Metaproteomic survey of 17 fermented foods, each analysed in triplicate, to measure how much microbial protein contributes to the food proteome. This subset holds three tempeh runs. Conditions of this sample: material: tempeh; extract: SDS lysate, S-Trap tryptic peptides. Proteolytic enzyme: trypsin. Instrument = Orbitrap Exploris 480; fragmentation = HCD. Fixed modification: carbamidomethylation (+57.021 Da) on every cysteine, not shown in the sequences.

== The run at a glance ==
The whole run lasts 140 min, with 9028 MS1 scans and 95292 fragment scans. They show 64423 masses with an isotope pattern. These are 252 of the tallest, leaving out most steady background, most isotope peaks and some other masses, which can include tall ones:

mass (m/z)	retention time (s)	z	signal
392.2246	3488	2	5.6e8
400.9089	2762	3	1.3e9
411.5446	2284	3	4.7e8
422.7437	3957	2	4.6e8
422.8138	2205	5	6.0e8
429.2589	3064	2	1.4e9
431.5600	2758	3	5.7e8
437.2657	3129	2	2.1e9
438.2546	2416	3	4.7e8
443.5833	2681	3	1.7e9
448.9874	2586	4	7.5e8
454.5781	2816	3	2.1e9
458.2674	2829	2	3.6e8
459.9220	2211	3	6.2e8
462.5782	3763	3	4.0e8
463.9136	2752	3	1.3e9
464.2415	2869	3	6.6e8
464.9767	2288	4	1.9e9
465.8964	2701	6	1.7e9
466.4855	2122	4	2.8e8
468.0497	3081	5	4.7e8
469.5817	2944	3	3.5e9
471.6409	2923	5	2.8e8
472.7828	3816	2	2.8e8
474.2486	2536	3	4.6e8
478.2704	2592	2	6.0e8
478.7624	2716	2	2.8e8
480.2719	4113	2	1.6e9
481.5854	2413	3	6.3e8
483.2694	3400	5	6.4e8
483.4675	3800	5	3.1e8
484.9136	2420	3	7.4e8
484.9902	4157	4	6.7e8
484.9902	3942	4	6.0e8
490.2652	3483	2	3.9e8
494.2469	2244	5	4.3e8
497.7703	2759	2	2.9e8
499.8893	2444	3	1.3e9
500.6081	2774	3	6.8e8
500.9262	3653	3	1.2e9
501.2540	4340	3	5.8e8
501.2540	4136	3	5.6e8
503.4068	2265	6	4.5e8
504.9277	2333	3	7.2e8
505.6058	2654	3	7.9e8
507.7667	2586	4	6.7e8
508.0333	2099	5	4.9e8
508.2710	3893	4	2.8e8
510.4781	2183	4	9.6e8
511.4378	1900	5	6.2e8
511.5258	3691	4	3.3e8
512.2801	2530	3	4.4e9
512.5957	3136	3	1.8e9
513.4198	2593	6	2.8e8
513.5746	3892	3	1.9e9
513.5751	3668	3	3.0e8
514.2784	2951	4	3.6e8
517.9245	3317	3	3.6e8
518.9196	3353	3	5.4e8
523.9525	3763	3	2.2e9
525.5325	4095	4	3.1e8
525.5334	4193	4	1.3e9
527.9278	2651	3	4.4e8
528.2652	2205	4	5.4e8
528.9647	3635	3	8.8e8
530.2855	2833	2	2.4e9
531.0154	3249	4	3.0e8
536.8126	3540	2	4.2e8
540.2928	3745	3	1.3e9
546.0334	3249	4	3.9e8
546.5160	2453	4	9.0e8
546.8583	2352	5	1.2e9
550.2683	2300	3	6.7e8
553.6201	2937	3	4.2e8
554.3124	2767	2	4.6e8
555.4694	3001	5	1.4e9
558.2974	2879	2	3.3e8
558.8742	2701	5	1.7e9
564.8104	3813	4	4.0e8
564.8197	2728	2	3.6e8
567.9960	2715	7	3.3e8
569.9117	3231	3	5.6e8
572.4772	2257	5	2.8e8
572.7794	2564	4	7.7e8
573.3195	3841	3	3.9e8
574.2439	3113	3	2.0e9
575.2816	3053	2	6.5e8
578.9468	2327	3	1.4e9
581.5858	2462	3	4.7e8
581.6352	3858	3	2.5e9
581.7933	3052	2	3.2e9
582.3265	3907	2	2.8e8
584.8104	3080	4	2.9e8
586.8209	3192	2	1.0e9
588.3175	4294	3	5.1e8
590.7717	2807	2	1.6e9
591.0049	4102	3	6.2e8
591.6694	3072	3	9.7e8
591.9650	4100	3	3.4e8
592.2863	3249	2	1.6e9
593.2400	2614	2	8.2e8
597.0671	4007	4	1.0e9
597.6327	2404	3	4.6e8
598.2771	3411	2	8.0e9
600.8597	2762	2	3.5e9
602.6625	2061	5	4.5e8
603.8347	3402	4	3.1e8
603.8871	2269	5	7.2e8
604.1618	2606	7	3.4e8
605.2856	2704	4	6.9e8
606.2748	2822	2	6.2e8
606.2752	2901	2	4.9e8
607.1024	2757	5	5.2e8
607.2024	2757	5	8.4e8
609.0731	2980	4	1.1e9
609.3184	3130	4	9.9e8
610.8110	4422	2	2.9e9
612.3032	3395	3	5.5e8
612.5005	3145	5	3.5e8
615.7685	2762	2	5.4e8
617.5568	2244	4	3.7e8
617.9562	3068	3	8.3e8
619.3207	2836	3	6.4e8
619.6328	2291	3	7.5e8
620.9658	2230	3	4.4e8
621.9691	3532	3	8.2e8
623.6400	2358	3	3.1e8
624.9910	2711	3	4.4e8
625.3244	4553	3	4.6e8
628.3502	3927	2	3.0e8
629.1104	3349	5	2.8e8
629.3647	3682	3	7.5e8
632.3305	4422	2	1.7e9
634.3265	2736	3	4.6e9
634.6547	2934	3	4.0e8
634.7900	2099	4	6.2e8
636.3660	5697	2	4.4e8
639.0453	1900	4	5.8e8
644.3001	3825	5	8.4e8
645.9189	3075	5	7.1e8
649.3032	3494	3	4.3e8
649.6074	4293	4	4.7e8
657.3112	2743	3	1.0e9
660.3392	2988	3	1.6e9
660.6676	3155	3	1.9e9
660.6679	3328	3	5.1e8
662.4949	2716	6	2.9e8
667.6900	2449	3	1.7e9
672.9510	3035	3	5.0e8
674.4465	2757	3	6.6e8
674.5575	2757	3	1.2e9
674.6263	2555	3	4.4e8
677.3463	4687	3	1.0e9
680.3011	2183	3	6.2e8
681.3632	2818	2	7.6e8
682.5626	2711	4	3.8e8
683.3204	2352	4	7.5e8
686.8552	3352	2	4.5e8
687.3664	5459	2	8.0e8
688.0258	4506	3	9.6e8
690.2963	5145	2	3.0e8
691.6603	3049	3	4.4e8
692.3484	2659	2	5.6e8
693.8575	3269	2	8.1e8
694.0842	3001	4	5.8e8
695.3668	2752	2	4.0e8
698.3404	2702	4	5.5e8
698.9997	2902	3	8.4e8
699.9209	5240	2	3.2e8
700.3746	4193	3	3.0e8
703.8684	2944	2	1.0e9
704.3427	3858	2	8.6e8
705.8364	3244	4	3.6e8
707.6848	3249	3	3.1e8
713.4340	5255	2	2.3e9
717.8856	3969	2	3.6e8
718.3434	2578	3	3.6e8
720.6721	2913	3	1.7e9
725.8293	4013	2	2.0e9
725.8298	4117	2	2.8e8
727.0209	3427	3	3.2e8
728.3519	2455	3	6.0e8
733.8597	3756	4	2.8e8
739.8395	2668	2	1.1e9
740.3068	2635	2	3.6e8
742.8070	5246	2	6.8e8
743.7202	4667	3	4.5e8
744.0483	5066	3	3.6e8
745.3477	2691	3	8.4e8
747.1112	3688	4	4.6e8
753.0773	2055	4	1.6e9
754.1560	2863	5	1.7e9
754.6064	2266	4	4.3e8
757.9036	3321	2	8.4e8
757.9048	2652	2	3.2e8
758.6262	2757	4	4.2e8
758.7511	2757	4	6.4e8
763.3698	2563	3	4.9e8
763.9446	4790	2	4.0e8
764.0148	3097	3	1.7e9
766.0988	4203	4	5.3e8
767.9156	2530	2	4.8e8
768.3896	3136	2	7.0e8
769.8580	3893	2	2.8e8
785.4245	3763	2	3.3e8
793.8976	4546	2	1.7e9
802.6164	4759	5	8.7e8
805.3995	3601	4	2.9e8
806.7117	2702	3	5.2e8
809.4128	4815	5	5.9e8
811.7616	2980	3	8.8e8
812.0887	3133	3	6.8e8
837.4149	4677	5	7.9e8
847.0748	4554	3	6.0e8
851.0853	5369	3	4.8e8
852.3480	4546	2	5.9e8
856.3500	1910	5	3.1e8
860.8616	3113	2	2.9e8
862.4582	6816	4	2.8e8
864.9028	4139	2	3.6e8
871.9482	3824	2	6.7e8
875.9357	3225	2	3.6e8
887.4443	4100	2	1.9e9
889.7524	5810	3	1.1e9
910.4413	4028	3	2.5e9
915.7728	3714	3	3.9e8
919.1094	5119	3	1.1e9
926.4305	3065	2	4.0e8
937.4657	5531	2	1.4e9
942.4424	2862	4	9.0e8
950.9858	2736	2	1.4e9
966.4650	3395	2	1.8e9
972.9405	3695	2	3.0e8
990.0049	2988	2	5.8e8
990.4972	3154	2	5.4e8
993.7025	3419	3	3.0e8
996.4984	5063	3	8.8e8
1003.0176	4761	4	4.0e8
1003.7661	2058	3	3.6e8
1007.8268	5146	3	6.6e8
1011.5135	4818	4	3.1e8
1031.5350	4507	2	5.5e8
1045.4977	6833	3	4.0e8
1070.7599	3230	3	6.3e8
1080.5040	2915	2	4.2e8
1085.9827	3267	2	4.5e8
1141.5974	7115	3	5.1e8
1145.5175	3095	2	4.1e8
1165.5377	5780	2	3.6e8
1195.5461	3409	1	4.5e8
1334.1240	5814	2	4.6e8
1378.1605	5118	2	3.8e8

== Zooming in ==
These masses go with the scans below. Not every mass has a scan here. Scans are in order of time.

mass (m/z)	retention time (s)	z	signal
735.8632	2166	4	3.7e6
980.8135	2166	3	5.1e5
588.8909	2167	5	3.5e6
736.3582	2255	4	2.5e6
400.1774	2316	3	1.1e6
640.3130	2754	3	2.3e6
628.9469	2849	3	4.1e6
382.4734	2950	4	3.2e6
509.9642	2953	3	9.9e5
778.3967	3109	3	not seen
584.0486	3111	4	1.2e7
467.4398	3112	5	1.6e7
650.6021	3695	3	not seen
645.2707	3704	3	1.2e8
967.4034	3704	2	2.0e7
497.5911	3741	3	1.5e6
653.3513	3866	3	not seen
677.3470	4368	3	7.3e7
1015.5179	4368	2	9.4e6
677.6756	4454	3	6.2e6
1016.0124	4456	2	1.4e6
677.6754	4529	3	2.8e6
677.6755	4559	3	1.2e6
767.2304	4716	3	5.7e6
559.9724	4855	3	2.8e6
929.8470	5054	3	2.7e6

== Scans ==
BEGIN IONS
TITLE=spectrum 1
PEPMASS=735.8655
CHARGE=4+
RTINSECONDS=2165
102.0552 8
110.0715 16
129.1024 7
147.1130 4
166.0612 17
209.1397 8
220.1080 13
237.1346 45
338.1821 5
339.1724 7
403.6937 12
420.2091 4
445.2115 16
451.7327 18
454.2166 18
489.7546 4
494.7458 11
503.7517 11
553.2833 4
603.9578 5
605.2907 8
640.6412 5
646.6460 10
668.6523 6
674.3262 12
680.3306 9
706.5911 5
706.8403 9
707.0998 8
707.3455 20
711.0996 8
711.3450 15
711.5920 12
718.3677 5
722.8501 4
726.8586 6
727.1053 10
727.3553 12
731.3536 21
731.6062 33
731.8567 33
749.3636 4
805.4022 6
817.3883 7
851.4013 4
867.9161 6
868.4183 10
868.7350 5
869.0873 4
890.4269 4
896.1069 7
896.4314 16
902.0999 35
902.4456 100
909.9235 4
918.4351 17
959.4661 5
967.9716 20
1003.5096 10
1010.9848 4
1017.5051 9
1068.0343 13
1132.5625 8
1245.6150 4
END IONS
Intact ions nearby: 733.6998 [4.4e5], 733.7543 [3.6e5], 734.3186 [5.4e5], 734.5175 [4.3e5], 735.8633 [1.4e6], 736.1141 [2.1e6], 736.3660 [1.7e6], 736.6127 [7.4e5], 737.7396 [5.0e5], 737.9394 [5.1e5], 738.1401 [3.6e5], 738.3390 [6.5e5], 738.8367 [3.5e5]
Annotation: 147.1130 is y1, 420.2091 is y4, 605.2907 is y6, 718.3677 is y7, 805.4022 is y8, 451.7327 is y9++, 1003.5096 is y10, 1245.6150 is y12, 817.3883 is y15++, 867.9161 is y16++, 918.4351 is y17++, 967.9716 is y18++, 1017.5051 is y19++, 1068.0343 is y20++, 1132.5625 is y21++, 868.4183 is y24+++, 902.0999 is y25+++, 237.1346 is b2, 338.1821 is b3, 339.1724 is b6++, 403.6937 is b7++, 454.2166 is b8++, 503.7517 is b9++, 553.2833 is b10++, 603.9578 is b16+++, 646.6460 is b17+++, 680.3306 is b18+++, 129.1024 is y1-H2O, 909.9235 is y17-NH3++, 959.4661 is y18-NH3++, 445.2115 is b8-H2O++, 494.7458 is b9-H2O++, 896.4314 is b16-H2O++, 1010.9848 is b18-H2O++, 209.1397 is a2, 731.3536 is p-H2O++++, 731.6062 is p-NH3++++, 102.0552 is Imm-E, 110.0715 is Imm-H, 731.8567 is p-NH3++++ iso1
Proposed peptide: VHTTTHETVVTTHNHNQTPSINASGEK (secure, 99%)

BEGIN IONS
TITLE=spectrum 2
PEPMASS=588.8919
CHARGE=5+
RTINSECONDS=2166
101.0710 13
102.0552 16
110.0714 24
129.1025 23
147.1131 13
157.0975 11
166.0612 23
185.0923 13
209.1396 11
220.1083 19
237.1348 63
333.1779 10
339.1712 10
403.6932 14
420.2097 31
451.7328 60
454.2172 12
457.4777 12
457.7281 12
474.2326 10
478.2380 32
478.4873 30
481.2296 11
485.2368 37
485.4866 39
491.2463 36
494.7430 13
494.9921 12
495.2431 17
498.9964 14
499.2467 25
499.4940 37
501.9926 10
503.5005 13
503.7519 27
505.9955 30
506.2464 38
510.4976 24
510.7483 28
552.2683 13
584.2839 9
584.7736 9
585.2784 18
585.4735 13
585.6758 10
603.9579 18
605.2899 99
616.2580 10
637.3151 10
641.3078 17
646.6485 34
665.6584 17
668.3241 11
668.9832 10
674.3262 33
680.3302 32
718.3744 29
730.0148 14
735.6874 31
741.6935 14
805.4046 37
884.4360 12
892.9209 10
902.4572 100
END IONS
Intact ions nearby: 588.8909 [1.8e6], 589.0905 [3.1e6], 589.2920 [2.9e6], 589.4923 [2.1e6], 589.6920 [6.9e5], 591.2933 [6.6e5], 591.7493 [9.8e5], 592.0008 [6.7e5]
Same neutral mass as scan 1, in a different charge state and at about the same time. Shared peaks include scan 1's b17+++, b18+++, y1, y4, y6, y7, y8 and y9++.
Annotation: 147.1131 is y1, 333.1779 is y3, 420.2097 is y4, 491.2463 is y5, 605.2899 is y6, 718.3744 is y7, 805.4046 is y8, 902.4572 is y9, 451.7328 is y9++, 237.1348 is b2, 339.1712 is b6++, 403.6932 is b7++, 454.2172 is b8++, 503.7519 is b9++, 603.9579 is b16+++, 646.6485 is b17+++, 680.3302 is b18+++, 741.6935 is b20+++, 129.1025 is y1-H2O, 494.7430 is b9-H2O++, 209.1396 is a2, 157.0975 is int(PS-CO), 185.0923 is int(PS), 101.0710 is Imm-Q, 102.0552 is Imm-E, 110.0714 is Imm-H
Proposed peptide: VHTTTHETVVTTHNHNQTPSINASGEK (secure, 99%)

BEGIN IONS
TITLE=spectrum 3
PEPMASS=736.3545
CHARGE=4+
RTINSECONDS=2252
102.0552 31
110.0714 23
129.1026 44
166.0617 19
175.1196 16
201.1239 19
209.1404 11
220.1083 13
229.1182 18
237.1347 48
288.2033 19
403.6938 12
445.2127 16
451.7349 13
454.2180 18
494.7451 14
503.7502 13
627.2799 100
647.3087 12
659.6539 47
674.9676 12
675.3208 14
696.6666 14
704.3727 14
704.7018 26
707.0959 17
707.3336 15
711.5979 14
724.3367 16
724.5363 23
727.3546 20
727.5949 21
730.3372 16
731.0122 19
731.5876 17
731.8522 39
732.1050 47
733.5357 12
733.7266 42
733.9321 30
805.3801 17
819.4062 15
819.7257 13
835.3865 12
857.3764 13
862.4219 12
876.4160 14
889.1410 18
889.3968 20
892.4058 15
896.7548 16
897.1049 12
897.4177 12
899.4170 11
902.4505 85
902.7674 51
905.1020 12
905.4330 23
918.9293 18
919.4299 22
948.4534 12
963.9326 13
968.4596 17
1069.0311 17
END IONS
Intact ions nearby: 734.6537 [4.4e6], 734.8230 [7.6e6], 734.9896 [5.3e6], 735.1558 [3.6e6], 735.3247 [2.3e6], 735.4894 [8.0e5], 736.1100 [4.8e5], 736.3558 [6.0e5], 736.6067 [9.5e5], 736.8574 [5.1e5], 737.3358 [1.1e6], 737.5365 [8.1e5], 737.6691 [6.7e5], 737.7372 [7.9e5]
Annotation: 902.4505 is y9, 451.7349 is y9++, 918.9293 is y17++, 968.4596 is y18++, 237.1347 is b2, 403.6938 is b7++, 454.2180 is b8++, 503.7502 is b9++, 129.1026 is y1-H2O, 445.2127 is b8-H2O++, 494.7451 is b9-H2O++, 897.4177 is b16-NH3++, 209.1404 is a2, 731.8522 is p-NH3++++, 102.0552 is Imm-E, 110.0714 is Imm-H, 732.1050 is p-NH3++++ iso1, 919.4299 is y17++ iso1
Proposed peptide: VHTTTHETVVTTHNHN(deam)QTPSINASGEK picked at isotope +1 (outside chance, 20%) / VHTTTHETVVTTHN(deam)HNQTPSINASGEK picked at isotope +1 (outside chance, 20%) / VHTTTHETVVTTHN(deam)HN(deam)QTPSINASGEK (outside chance, 10%)
Either deamidation, or the instrument picked a heavier isotope.

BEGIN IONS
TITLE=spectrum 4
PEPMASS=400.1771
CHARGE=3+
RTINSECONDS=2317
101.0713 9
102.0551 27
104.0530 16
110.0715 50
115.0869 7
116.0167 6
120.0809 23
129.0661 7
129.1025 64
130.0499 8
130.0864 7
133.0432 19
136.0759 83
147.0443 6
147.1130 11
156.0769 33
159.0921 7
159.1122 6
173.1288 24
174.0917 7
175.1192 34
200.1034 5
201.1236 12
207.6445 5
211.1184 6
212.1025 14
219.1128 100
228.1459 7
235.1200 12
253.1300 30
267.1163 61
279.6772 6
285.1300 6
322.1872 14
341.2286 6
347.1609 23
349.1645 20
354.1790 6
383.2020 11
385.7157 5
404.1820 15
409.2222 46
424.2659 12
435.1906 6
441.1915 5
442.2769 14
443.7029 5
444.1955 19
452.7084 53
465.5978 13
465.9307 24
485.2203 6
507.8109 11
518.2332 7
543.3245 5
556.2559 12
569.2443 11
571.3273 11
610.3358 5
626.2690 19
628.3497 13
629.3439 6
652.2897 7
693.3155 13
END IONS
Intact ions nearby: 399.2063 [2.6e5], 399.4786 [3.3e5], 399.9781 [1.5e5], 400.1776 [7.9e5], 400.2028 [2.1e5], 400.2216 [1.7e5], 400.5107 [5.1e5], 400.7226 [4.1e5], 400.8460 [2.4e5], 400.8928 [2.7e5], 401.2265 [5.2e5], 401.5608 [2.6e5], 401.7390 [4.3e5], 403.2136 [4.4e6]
Annotation: 156.0769 is y1, 253.1300 is y2, 354.1790 is y3, 485.2203 is y4, 556.2559 is y5, 693.3155 is y6, 347.1609 is y6++, 404.1820 is y7++, 452.7084 is y8++, 518.2332 is y9++, 235.1200 is y2-H2O, 443.7029 is y8-H2O++, 444.1955 is y8-NH3++, 267.1163 is a2, 349.1645 is int(PNH), 441.1915 is int(HAMT), 652.2897 is int(PNHAMT), 104.0530 is Imm-M, 110.0715 is Imm-H, 136.0759 is Imm-Y
Proposed peptide: YMPNHAMTPH (secure, 99%)

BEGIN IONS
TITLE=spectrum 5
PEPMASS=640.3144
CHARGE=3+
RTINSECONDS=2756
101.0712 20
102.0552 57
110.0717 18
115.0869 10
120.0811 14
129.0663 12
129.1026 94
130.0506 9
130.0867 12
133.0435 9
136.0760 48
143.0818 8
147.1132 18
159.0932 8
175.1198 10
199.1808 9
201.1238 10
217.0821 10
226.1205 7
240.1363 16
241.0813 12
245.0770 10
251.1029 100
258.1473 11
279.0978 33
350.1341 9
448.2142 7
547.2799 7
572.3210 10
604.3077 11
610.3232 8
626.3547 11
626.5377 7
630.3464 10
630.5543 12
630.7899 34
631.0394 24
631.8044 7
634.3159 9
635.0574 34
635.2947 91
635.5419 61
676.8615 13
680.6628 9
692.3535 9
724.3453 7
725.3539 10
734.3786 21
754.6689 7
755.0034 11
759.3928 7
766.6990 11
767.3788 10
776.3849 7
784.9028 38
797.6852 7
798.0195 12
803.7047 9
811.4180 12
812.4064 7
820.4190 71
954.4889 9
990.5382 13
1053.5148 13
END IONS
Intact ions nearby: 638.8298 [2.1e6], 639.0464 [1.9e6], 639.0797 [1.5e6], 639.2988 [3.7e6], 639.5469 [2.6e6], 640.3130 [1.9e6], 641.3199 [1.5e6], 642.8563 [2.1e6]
Annotation: 147.1132 is y1, 610.3232 is y5, 725.3539 is y6, 954.4889 is y8, 676.8615 is y12++, 734.3786 is y13++, 784.9028 is y14++, 820.4190 is y15++, 547.2799 is y15+++, 279.0978 is b2, 350.1341 is b3, 129.1026 is y1-H2O, 130.0867 is y1-NH3, 258.1473 is y2-NH3, 776.3849 is y14-NH3++, 811.4180 is y15-H2O++, 251.1029 is a2, 101.0712 is Imm-Q, 136.0760 is Imm-Y
Proposed peptide: DYATDAAQKTKDYATQK picked at isotope +1 (secure, 99%)

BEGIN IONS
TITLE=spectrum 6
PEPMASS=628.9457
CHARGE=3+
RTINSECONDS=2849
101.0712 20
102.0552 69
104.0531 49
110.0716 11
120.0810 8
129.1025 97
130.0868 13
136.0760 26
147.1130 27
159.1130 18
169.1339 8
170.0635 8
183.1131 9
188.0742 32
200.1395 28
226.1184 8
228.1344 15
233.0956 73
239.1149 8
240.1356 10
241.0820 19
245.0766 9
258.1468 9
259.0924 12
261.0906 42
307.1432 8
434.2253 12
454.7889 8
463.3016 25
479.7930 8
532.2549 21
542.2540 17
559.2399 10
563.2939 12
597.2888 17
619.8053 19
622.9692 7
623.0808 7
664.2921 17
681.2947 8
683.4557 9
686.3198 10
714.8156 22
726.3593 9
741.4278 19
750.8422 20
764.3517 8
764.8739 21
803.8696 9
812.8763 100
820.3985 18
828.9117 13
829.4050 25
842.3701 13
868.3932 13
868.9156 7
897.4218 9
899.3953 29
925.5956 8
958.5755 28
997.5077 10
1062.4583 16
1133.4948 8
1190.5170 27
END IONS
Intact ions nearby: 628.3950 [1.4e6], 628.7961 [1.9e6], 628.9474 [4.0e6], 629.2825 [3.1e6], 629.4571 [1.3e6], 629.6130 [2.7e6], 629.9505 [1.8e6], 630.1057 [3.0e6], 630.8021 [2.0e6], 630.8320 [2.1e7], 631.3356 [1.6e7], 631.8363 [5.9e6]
Annotation: 147.1130 is y1, 434.2253 is y4, 597.2888 is y5, 842.3701 is y8, 899.3953 is y9, 1062.4583 is y10, 1133.4948 is y11, 1190.5170 is y12, 664.2921 is y13++, 714.8156 is y14++, 764.3517 is y15++, 812.8763 is y16++, 542.2540 is y16+++, 261.0906 is b2, 129.1025 is y1-H2O, 130.0868 is y1-NH3, 258.1468 is y2-H2O, 803.8696 is y16-H2O++, 868.3932 is y17-H2O++, 233.0956 is a2, 239.1149 is int(TH), 563.2939 is int(PVTHGA), 102.0552 is Imm-E, 104.0531 is Imm-M, 110.0716 is Imm-H, 136.0760 is Imm-Y
Proposed peptide: MEPVTHGAYGGGMYGTEK (secure, 99%)

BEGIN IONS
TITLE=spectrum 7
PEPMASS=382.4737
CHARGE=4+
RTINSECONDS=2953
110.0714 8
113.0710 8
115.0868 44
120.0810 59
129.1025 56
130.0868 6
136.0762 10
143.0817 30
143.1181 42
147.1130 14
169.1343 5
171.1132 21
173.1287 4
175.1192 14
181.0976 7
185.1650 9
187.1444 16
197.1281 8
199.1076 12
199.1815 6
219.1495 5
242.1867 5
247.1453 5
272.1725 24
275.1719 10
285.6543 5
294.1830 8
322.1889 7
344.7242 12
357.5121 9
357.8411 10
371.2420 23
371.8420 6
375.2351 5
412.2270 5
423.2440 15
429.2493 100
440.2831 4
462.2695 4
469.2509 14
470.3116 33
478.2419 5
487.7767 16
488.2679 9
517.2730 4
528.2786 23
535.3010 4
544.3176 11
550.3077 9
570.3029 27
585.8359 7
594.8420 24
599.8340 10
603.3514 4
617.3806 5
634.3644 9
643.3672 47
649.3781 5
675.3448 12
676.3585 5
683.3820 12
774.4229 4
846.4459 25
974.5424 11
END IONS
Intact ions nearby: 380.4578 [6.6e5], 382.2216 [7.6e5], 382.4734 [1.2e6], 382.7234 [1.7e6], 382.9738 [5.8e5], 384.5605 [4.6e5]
Annotation: 147.1130 is y1, 275.1719 is y3, 412.2270 is y4, 469.2509 is y5, 570.3029 is y6, 285.6543 is y6++, 683.3820 is y7, 846.4459 is y8, 974.5424 is y9, 487.7767 is y9++, 544.3176 is y10++, 594.8420 is y11++, 643.3672 is y12++, 429.2493 is y12+++, 322.1889 is y12++++, 462.2695 is y13+++, 143.0817 is b2, 129.1025 is y1-H2O, 130.0868 is y1-NH3, 585.8359 is y11-H2O++, 634.3644 is y12-H2O++, 115.0868 is a2, 143.1181 is int(AV-CO), 169.1343 is int(VP-CO), 171.1132 is int(AV), 181.0976 is int(PT-H2O), 197.1281 is int(VP), 199.1076 is int(PT), 242.1867 is int(IK), 603.3514 is int(PTIKY), 110.0714 is Imm-H, 136.0762 is Imm-Y
Proposed peptide: AAVPTIKYLTGHGAK (secure, 99%)

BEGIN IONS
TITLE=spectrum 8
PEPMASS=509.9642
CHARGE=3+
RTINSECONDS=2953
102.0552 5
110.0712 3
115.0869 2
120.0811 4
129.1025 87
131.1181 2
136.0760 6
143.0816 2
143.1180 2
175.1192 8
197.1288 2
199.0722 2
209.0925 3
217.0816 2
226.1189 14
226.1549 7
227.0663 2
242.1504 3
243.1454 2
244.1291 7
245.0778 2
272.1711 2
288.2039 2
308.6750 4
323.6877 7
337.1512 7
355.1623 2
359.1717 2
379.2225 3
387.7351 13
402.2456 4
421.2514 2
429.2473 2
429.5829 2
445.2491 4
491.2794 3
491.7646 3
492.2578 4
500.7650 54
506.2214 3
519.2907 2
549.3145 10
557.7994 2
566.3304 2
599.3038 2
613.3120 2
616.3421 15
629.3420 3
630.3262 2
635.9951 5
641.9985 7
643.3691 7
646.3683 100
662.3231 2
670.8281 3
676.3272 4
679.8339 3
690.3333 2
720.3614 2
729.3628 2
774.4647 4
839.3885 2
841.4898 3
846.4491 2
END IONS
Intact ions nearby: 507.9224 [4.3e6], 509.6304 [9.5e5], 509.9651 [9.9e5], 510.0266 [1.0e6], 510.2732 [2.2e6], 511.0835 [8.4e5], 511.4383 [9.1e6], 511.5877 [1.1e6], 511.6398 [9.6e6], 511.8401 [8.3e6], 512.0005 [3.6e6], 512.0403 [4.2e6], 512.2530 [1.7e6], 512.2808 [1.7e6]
Annotation: none
Proposed peptide: not identified

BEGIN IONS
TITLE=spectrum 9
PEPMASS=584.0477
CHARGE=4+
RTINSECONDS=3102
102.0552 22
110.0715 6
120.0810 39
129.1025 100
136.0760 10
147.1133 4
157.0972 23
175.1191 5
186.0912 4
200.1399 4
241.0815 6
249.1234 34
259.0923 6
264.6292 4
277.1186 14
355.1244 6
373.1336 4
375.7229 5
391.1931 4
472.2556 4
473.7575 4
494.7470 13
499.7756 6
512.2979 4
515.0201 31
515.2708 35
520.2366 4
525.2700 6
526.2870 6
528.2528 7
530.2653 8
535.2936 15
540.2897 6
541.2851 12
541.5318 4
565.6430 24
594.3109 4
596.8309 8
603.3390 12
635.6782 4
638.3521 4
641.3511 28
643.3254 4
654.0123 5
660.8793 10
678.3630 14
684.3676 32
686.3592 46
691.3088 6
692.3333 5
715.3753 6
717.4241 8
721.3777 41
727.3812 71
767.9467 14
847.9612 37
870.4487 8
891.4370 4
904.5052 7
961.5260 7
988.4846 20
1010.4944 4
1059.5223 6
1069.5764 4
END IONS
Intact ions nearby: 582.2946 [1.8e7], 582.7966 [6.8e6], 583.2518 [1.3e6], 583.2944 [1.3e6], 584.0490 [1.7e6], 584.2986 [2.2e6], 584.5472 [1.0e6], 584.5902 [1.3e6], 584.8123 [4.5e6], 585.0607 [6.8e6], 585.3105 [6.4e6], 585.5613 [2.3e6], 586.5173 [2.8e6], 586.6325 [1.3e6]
Annotation: 175.1191 is y1, 391.1931 is y3, 528.2528 is y4, 264.6292 is y4++, 691.3088 is y5, 891.4370 is y7, 988.4846 is y8, 494.7470 is y8++, 1059.5223 is y9, 530.2653 is y9++, 594.3109 is y10++, 472.2556 is y13+++, 515.2708 is y14+++, 654.0123 is y17+++, 686.3592 is y18+++, 515.0201 is y18++++, 277.1186 is b2, 249.1234 is a2, 102.0552 is Imm-E, 110.0715 is Imm-H, 120.0810 is Imm-F, 136.0760 is Imm-Y
Proposed peptide: FEPPRYEAGVKAPSIYHSER (secure, 99%)

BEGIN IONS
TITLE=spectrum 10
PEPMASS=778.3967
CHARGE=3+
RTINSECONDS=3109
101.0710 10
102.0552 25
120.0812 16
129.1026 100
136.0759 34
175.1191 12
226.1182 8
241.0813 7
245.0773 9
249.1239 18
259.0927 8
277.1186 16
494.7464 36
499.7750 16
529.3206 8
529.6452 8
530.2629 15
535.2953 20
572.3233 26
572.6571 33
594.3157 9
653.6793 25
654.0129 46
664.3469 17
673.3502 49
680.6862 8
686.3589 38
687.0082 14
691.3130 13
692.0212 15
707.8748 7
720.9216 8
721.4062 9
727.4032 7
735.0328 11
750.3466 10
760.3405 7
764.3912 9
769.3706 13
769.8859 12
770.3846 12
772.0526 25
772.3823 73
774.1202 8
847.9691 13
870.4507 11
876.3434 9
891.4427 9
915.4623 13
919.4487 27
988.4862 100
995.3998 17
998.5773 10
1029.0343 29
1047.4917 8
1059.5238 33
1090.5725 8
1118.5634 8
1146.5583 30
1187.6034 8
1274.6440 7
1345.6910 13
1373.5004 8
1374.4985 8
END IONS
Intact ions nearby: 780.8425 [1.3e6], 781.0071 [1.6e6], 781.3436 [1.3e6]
Same neutral mass as scan 9, at another charge and at about the same time. Shared peaks include scan 9's y5, y7, y8, y8++, y9, y9++, y10++ and y18+++.
Annotation: 175.1191 is y1, 691.3130 is y5, 891.4427 is y7, 988.4862 is y8, 494.7464 is y8++, 1059.5238 is y9, 530.2629 is y9++, 594.3157 is y10++, 707.8748 is y13++, 1029.0343 is y18++, 686.3589 is y18+++, 277.1186 is b2, 1047.4917 is b9, 1146.5583 is b10, 1274.6440 is b11, 1345.6910 is b12, 673.3502 is b12++, 664.3469 is b12-H2O++, 249.1239 is a2, 1118.5634 is a10, 102.0552 is Imm-E, 120.0812 is Imm-F, 136.0759 is Imm-Y
Proposed peptide: FEPPRYEAGVKAPSIYHSER (secure, 99%)

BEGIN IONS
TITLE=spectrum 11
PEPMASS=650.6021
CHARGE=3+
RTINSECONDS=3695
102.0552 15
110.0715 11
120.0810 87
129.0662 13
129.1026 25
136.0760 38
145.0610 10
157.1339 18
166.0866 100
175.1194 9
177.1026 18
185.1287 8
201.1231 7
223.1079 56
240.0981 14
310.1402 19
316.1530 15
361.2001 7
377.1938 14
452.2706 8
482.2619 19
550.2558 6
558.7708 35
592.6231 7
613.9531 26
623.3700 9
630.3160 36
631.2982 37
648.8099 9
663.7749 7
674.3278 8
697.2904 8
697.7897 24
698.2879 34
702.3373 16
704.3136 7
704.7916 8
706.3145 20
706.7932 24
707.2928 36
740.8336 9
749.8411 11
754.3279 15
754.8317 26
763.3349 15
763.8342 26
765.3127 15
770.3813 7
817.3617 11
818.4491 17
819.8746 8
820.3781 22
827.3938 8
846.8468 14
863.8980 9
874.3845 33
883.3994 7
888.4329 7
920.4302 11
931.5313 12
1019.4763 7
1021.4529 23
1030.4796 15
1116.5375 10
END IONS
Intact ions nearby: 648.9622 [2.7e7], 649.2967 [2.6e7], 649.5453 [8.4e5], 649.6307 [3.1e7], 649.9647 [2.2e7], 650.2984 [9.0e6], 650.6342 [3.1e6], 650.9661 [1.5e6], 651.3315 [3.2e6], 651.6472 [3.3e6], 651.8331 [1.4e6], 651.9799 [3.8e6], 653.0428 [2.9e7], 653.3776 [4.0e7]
Annotation: 175.1194 is y1, 361.2001 is y2, 820.3781 is y6, 1030.4796 is y8, 765.3127 is y12++, 846.8468 is y13++, 240.0981 is b2-H2O, 102.0552 is a1, 110.0715 is Imm-H, 136.0760 is Imm-Y
Proposed peptide: EQYSCDHPP(ox)ASWDWR (outside chance, 20%) / EQYSCDHP(ox)PASWDWR (outside chance, 15%)
The fragments leave the site open.

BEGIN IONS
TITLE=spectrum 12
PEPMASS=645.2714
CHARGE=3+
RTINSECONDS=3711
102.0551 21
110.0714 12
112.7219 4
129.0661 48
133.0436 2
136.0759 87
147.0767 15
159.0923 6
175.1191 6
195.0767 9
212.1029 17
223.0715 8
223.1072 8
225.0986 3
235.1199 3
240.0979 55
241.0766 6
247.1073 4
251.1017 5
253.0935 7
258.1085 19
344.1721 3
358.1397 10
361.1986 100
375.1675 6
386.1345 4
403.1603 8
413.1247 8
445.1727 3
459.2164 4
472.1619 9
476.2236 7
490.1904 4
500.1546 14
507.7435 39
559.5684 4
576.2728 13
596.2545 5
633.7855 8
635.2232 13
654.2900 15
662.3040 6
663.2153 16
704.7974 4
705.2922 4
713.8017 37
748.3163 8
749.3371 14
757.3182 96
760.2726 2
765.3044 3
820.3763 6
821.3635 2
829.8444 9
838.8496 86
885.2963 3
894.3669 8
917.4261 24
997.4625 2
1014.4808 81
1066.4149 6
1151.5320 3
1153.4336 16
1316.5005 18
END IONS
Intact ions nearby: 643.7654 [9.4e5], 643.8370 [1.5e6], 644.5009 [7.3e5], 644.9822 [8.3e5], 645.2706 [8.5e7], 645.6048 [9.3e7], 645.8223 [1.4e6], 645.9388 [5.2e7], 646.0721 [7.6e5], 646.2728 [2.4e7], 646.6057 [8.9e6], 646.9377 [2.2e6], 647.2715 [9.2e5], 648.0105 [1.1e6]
Annotation: 175.1191 is y1, 361.1986 is y2, 476.2236 is y3, 662.3040 is y4, 749.3371 is y5, 375.1675 is y5++, 820.3763 is y6, 917.4261 is y7, 459.2164 is y7++, 1014.4808 is y8, 507.7435 is y8++, 1151.5320 is y9, 576.2728 is y9++, 633.7855 is y10++, 713.8017 is y11++, 757.3182 is y12++, 838.8496 is y13++, 559.5684 is y13+++, 258.1085 is b2, 344.1721 is y2-NH3, 704.7974 is y11-H2O++, 705.2922 is y11-NH3++, 748.3163 is y12-H2O++, 829.8444 is y13-H2O++, 894.3669 is y14-NH3++, 240.0979 is b2-H2O, 403.1603 is b3-H2O, 490.1904 is b4-H2O, 102.0551 is a1, 223.1072 is int(YS-CO), 225.0986 is int(DH-CO), 235.1199 is int(HP), 251.1017 is int(YS), 253.0935 is int(DH), 413.1247 is int(CDH), 500.1546 is int(SCDH), 654.2900 is int(PPASWD), 110.0714 is Imm-H, 133.0436 is Imm-C(cam), 136.0759 is Imm-Y, 159.0923 is Imm-W
Proposed peptide: EQYSCDHPPASWDWR (secure, 99%)

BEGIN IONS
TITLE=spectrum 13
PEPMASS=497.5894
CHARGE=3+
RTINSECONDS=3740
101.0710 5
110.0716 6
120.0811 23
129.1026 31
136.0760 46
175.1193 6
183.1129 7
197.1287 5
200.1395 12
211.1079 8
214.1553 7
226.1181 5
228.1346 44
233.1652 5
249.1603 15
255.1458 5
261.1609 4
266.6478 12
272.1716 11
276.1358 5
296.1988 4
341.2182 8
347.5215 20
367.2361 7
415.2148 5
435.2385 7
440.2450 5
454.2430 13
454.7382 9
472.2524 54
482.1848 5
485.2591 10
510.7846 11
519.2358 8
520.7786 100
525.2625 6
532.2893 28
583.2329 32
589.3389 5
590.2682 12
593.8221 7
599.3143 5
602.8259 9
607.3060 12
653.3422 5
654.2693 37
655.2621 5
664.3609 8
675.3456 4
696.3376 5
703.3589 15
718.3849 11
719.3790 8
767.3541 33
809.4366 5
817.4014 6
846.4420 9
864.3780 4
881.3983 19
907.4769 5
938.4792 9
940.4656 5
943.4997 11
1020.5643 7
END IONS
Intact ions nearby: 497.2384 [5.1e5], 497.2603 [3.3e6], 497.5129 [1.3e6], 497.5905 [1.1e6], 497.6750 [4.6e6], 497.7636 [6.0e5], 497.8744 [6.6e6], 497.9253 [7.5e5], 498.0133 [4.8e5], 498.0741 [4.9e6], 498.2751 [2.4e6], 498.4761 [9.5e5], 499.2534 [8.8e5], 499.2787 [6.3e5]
Annotation: 653.3422 is y5, 809.4366 is y7, 938.4792 is y8, 607.3060 is y10++, 129.1026 is y1-H2O, 525.2625 is y9-NH3++, 249.1603 is a2, 101.0710 is Imm-Q, 120.0811 is Imm-F, 136.0760 is Imm-Y
Proposed peptide: YLFQEGVCFAKK picked at isotope +1 (uncertain, 55%)

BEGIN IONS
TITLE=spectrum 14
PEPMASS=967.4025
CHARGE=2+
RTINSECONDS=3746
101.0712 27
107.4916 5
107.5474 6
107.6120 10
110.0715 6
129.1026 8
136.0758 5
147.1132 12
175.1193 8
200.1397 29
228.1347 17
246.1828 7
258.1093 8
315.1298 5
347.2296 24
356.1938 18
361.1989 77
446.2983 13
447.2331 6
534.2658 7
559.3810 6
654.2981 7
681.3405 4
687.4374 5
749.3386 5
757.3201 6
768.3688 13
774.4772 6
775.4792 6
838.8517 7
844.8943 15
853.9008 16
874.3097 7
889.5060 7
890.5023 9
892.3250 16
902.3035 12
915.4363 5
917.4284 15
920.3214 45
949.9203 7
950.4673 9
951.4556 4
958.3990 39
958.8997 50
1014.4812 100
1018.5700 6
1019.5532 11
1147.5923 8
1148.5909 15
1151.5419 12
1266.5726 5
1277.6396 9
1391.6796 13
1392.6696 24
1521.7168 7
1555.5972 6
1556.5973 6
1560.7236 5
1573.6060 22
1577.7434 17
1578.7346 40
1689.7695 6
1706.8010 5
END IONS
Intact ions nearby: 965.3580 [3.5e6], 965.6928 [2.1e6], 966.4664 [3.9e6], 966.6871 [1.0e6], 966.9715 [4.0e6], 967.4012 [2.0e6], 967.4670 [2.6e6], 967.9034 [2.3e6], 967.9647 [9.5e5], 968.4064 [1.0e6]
The same neutral mass as scan 12, at another charge. Recurring here: that scan's y1, y2, y5, y7, y8, y9, y12++ and y13++.
Annotation: 175.1193 is y1, 361.1989 is y2, 749.3386 is y5, 917.4284 is y7, 1014.4812 is y8, 1151.5419 is y9, 1266.5726 is y10, 757.3201 is y12++, 838.8517 is y13++, 258.1093 is b2, 920.3214 is b7, 1573.6060 is b13, 1555.5972 is b13-H2O, 892.3250 is a7, 958.3990 is p-H2O++, 101.0712 is Imm-Q, 110.0715 is Imm-H, 136.0758 is Imm-Y, 958.8997 is p-H2O++ iso1, 1556.5973 is b13-H2O iso1
Proposed peptide: EQYSCDHPPASWDWR (secure, 99%)
Looks chimeric with: NLQGENEEEDSGAIVTVK, charge 2, m/z 966.46; its peaks: 147.1132 is y1, 228.1347 is b2, 246.1828 is y2, 347.2296 is y3, 356.1938 is b3, 446.2983 is y4, 559.3810 is y5, 687.4374 is y7, 774.4772 is y8, 889.5060 is y9, 1147.5923 is y11

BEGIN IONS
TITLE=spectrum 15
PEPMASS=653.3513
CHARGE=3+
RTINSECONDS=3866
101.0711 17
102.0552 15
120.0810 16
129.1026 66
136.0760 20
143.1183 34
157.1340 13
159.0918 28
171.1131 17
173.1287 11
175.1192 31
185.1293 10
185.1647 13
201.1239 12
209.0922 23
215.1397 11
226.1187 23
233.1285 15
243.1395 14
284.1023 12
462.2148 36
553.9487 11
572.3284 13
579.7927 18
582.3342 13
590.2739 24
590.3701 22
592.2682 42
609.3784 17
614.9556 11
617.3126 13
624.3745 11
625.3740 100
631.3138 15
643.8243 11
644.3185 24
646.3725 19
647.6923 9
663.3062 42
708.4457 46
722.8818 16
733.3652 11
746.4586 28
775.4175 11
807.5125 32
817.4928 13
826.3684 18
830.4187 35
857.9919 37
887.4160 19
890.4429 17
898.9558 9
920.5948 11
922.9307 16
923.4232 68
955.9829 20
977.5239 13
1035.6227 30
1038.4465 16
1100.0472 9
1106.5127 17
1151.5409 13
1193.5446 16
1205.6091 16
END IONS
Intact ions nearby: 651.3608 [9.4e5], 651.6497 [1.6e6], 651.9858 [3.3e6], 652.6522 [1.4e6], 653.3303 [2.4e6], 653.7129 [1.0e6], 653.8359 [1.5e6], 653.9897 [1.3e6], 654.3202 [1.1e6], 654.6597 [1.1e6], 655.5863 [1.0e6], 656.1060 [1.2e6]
Annotation: 175.1192 is y1, 592.2682 is y6, 663.3062 is y7, 826.3684 is y8, 923.4232 is y9, 462.2148 is y9++, 1038.4465 is y10, 1151.5409 is y11, 609.3784 is b6, 708.4457 is b7, 807.5125 is b8, 920.5948 is b9, 1035.6227 is b10, 102.0552 is Imm-E, 136.0760 is Imm-Y
Proposed peptide: KPAVVNVVIDPYAGSESGR (secure, 99%)

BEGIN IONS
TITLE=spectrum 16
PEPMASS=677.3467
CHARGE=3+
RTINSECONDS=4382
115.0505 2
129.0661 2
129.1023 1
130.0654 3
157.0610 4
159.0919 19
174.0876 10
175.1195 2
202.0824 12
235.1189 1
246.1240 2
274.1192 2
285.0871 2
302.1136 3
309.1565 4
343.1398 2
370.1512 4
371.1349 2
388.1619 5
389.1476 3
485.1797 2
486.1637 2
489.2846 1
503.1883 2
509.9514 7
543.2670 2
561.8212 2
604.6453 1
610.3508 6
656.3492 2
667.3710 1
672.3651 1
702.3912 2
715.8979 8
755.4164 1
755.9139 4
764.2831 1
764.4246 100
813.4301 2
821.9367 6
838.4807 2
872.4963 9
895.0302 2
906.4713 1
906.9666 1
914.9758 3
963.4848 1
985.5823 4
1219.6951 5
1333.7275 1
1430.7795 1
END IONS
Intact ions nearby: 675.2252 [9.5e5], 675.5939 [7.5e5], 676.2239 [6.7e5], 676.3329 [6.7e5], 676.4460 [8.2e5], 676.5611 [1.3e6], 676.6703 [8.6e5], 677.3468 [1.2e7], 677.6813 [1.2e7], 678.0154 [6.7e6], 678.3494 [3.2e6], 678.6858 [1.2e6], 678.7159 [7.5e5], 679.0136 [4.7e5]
Annotation: 175.1195 is y1, 489.2846 is y4, 702.3912 is y6, 872.4963 is y8, 985.5823 is y9, 561.8212 is y10++, 1219.6951 is y11, 610.3508 is y11++, 1333.7275 is y12, 667.3710 is y12++, 1430.7795 is y13, 715.8979 is y13++, 764.4246 is y14++, 821.9367 is y15++, 914.9758 is y16++, 202.0824 is b2, 388.1619 is b3, 503.1883 is b4, 755.4164 is y14-H2O++, 755.9139 is y14-NH3++, 813.4301 is y15-NH3++, 906.4713 is y16-NH3++, 370.1512 is b3-H2O, 371.1349 is b3-NH3, 485.1797 is b4-H2O, 486.1637 is b4-NH3, 174.0876 is a2, 235.1189 is int(PH), 246.1240 is int(SW-CO), 274.1192 is int(SW), 302.1136 is int(WD), 309.1565 is int(PPN), 389.1476 is int(SWD), 543.2670 is int(PPNPH), 656.3492 is int(PPNPHI), 159.0919 is Imm-W, 906.9666 is y16-NH3++ iso1
Proposed peptide: NSWDPPNPHIGINVNSIR (secure, 99%)

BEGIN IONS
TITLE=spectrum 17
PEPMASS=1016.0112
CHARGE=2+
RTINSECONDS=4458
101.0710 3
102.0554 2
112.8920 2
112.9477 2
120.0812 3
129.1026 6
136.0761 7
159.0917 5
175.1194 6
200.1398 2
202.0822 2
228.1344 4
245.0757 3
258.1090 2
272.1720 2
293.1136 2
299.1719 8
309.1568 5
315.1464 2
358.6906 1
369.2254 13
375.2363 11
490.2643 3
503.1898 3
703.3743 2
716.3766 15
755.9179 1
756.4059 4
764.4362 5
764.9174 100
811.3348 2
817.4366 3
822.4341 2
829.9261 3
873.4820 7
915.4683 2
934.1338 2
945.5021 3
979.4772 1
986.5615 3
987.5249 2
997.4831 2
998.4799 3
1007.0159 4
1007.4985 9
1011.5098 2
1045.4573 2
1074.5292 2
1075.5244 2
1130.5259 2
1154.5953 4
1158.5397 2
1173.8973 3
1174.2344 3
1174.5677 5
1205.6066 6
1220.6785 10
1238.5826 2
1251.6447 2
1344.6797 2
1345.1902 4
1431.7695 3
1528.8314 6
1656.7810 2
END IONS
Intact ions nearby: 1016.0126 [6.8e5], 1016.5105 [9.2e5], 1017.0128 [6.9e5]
Compared with scan 16, this peptide measures about 0.99 Da heavier. Shared peaks include that scan's b2, b4 and y1. Moved by the same mass: that scan's y4 to 490.2643, y6 to 703.3743, y8 to 873.4820, y9 to 986.5615, y11 to 1220.6785.
Annotation: 175.1194 is y1, 375.2363 is y3, 490.2643 is y4, 703.3743 is y6, 873.4820 is y8, 986.5615 is y9, 1220.6785 is y11, 1431.7695 is y13, 1528.8314 is y14, 764.9174 is y14++, 822.4341 is y15++, 915.4683 is y16++, 202.0822 is b2, 503.1898 is b4, 811.3348 is b7, 1045.4573 is b9, 1158.5397 is b10, 1656.7810 is b15, 755.9179 is y14-H2O++, 756.4059 is y14-NH3++, 1007.0159 is p-H2O++, 1007.4985 is p-NH3++, 200.1398 is int(IN-CO), 228.1344 is int(IN), 309.1568 is int(PPN), 159.0917 is Imm-W
Proposed peptide: NSWDPPNPHIGINVN(deam)SIR (secure, 98%)

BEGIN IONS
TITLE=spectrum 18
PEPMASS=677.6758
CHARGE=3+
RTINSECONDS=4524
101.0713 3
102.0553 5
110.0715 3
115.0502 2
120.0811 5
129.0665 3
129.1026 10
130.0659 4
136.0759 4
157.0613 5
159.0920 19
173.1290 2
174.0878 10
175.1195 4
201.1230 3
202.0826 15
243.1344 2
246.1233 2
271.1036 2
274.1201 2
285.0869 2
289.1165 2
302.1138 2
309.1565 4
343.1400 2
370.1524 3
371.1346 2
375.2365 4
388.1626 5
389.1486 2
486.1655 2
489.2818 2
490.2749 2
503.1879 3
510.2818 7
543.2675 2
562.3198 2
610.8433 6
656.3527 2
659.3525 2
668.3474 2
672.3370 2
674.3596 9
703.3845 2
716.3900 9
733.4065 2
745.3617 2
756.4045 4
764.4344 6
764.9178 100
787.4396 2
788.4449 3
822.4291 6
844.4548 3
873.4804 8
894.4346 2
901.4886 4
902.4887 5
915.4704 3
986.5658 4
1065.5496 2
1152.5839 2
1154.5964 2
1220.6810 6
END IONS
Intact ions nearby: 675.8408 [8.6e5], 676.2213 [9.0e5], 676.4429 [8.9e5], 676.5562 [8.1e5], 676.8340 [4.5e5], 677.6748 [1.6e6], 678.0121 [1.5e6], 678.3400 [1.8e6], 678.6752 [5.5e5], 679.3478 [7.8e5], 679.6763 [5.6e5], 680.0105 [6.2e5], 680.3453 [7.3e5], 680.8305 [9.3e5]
Same neutral mass as scan 17, at another charge. A modification may sit on another residue here, which would move the fragments between the two sites. Recurring here: scan 17's y1, y3, y8, y9, y11, y14++, y15++ and y16++.
Annotation: 175.1195 is y1, 375.2365 is y3, 489.2818 is y4, 873.4804 is y8, 986.5658 is y9, 562.3198 is y10++, 1220.6810 is y11, 610.8433 is y11++, 716.3900 is y13++, 764.9178 is y14++, 822.4291 is y15++, 915.4704 is y16++, 202.0826 is b2, 388.1626 is b3, 503.1879 is b4, 659.3525 is y12-NH3++, 756.4045 is y14-NH3++, 370.1524 is b3-H2O, 371.1346 is b3-NH3, 486.1655 is b4-NH3, 174.0878 is a2, 173.1290 is int(SI-CO), 201.1230 is int(SI), 246.1233 is int(SW-CO), 274.1201 is int(SW), 302.1138 is int(WD), 309.1565 is int(PPN), 389.1486 is int(SWD), 543.2675 is int(PPNPH), 656.3527 is int(PPNPHI), 110.0715 is Imm-H, 159.0920 is Imm-W
Proposed peptide: NSWDPPNPHIGIN(deam)VNSIR (probable, 90%) / NSWDPPNPHIGINVN(deam)SIR (outside chance, 5%)
The fragments leave the site open.

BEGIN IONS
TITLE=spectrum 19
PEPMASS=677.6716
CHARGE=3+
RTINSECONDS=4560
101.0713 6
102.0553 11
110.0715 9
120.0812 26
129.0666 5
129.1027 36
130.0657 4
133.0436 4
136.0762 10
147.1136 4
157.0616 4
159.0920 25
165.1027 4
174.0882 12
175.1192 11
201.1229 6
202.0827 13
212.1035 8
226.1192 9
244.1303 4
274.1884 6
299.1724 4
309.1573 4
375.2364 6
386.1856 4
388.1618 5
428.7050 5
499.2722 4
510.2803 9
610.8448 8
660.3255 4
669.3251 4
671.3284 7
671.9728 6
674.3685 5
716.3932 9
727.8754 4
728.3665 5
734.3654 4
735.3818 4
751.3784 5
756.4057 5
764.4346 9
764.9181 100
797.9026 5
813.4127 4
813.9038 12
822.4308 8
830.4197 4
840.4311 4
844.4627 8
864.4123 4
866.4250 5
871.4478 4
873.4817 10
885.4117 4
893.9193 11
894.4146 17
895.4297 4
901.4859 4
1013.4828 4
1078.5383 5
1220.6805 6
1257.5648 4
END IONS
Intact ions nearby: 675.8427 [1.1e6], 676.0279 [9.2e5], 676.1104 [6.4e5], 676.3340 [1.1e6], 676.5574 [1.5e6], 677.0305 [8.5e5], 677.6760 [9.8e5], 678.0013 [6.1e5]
The same precursor as scan 18. A modification may sit on another residue here, which would move the fragments between the two sites. Recurring here: that scan's y1, y3, y8, y11, y11++, y13++, y14++ and y15++.
Annotation: 175.1192 is y1, 375.2364 is y3, 873.4817 is y8, 1220.6805 is y11, 610.8448 is y11++, 716.3932 is y13++, 764.9181 is y14++, 822.4308 is y15++, 202.0827 is b2, 388.1618 is b3, 756.4057 is y14-NH3++, 174.0882 is a2, 201.1229 is int(SI), 212.1035 is int(PN), 309.1573 is int(PPN), 110.0715 is Imm-H, 159.0920 is Imm-W
Proposed peptide: NSWDPPNPHIGINVN(deam)SIR (uncertain, 50%) / NSWDPPNPHIGIN(deam)VNSIR (outside chance, 35%)
The fragments leave the site open.

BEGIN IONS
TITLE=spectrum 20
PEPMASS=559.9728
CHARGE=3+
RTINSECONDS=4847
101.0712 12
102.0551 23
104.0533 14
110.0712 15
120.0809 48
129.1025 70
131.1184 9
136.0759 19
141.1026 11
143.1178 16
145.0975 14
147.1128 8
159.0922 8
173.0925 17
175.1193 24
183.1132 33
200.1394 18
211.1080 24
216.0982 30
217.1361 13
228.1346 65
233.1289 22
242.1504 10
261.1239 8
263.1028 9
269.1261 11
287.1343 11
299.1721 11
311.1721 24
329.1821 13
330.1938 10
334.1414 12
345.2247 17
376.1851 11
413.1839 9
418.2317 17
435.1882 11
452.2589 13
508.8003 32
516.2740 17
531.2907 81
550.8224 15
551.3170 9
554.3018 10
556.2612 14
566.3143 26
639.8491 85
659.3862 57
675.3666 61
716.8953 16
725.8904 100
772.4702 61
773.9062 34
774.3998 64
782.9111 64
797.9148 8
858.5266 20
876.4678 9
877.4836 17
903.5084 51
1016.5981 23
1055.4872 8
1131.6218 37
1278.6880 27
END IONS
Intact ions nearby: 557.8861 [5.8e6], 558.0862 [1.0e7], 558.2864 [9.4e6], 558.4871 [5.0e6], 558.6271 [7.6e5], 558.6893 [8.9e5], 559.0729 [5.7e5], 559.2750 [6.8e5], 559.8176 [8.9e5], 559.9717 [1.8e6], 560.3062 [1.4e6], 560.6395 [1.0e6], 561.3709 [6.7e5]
Annotation: 175.1193 is y1, 345.2247 is y3, 531.2907 is y5, 659.3862 is y6, 330.1938 is y6++, 772.4702 is y7, 903.5084 is y8, 452.2589 is y8++, 1016.5981 is y9, 508.8003 is y9++, 1131.6218 is y10, 566.3143 is y10++, 1278.6880 is y11, 639.8491 is y11++, 675.3666 is y12++, 725.8904 is y13++, 782.9111 is y14++, 228.1346 is b2, 329.1821 is b3, 773.9062 is y14-H2O++, 774.3998 is y14-NH3++, 211.1080 is b2-NH3, 311.1721 is b3-H2O, 200.1394 is a2, 554.3018 is p-NH3+++, 145.0975 is int(TA-CO), 173.0925 is int(TA), 216.0982 is int(NT), 263.1028 is int(FD), 269.1261 is int(NTA-H2O), 287.1343 is int(NTA), 334.1414 is int(AFD), 376.1851 is int(FDL), 435.1882 is int(TAFD), 102.0551 is Imm-E, 104.0533 is Imm-M, 120.0809 is Imm-F
Proposed peptide: INTAFDLMLKGEGIR (secure, 99%)

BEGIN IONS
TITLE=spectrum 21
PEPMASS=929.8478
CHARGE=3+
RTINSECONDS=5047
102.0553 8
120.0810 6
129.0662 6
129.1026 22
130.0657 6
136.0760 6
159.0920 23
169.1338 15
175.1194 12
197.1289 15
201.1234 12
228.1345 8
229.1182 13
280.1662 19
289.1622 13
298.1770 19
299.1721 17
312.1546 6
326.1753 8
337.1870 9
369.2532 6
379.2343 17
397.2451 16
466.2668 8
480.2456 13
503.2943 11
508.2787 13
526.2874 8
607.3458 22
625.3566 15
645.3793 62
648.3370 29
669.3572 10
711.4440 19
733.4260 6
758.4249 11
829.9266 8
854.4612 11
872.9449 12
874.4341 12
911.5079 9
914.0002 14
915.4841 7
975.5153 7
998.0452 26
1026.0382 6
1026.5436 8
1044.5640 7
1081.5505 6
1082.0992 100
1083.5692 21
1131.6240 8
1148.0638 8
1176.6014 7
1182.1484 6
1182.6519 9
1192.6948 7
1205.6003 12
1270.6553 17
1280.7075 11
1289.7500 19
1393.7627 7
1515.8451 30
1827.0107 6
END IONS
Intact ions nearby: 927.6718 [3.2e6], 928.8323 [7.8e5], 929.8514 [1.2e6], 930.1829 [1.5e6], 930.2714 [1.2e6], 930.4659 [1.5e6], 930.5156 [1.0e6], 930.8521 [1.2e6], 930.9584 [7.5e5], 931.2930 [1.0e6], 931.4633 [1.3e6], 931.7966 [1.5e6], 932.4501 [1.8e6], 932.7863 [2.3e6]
Annotation: 711.4440 is y6, 1192.6948 is y11, 1289.7500 is y12, 645.3793 is y12++, 1515.8451 is y14, 758.4249 is y14++, 914.0002 is y17++, 998.0452 is y19++, 1082.0992 is y21++, 1131.6240 is y22++, 1182.1484 is y23++, 229.1182 is b2, 326.1753 is b3, 526.2874 is b5, 625.3566 is b6, 129.1026 is y1-H2O, 508.2787 is b5-H2O, 607.3458 is b6-H2O, 201.1234 is a2, 298.1770 is a3, 169.1338 is int(PV-CO), 197.1289 is int(PV), 312.1546 is int(PVD), 337.1870 is int(PAPA), 379.2343 is int(PPLA), 397.2451 is int(PVTV), 480.2456 is int(PAPVD), 102.0553 is Imm-E, 1182.6519 is y23++ iso1
Proposed peptide: VEPVTVPAPAPVDPEPPLAEAPPLEKK (probable, 90%)

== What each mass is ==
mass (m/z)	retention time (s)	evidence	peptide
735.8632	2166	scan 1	VHTTTHETVVTTHNHNQTPSINASGEK
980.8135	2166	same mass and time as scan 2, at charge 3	VHTTTHETVVTTHNHNQTPSINASGEK
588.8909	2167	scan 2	VHTTTHETVVTTHNHNQTPSINASGEK
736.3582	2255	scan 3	VHTTTHETVVTTHNHN(deam)QTPSINASGEK picked at isotope +1 (only a guess)
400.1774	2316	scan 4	YMPNHAMTPH
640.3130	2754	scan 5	DYATDAAQKTKDYATQK picked at isotope +1
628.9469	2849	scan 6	MEPVTHGAYGGGMYGTEK
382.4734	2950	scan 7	AAVPTIKYLTGHGAK
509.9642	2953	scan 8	not assigned
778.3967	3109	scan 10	FEPPRYEAGVKAPSIYHSER
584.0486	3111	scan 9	FEPPRYEAGVKAPSIYHSER
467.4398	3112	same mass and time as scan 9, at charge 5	FEPPRYEAGVKAPSIYHSER
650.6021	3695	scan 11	EQYSCDHPP(ox)ASWDWR (only a guess)
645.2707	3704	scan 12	EQYSCDHPPASWDWR
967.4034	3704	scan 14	EQYSCDHPPASWDWR
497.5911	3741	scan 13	YLFQEGVCFAKK picked at isotope +1 (uncertain)
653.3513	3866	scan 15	KPAVVNVVIDPYAGSESGR
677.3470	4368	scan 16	NSWDPPNPHIGINVNSIR
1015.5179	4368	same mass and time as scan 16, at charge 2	NSWDPPNPHIGINVNSIR
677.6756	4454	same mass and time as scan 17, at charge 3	NSWDPPNPHIGINVN(deam)SIR
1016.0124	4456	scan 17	NSWDPPNPHIGINVN(deam)SIR
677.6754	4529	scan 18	NSWDPPNPHIGIN(deam)VNSIR (site uncertain)
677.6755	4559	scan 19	NSWDPPNPHIGINVN(deam)SIR (site uncertain)
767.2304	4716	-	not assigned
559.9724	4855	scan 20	INTAFDLMLKGEGIR
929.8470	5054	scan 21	VEPVTVPAPAPVDPEPPLAEAPPLEKK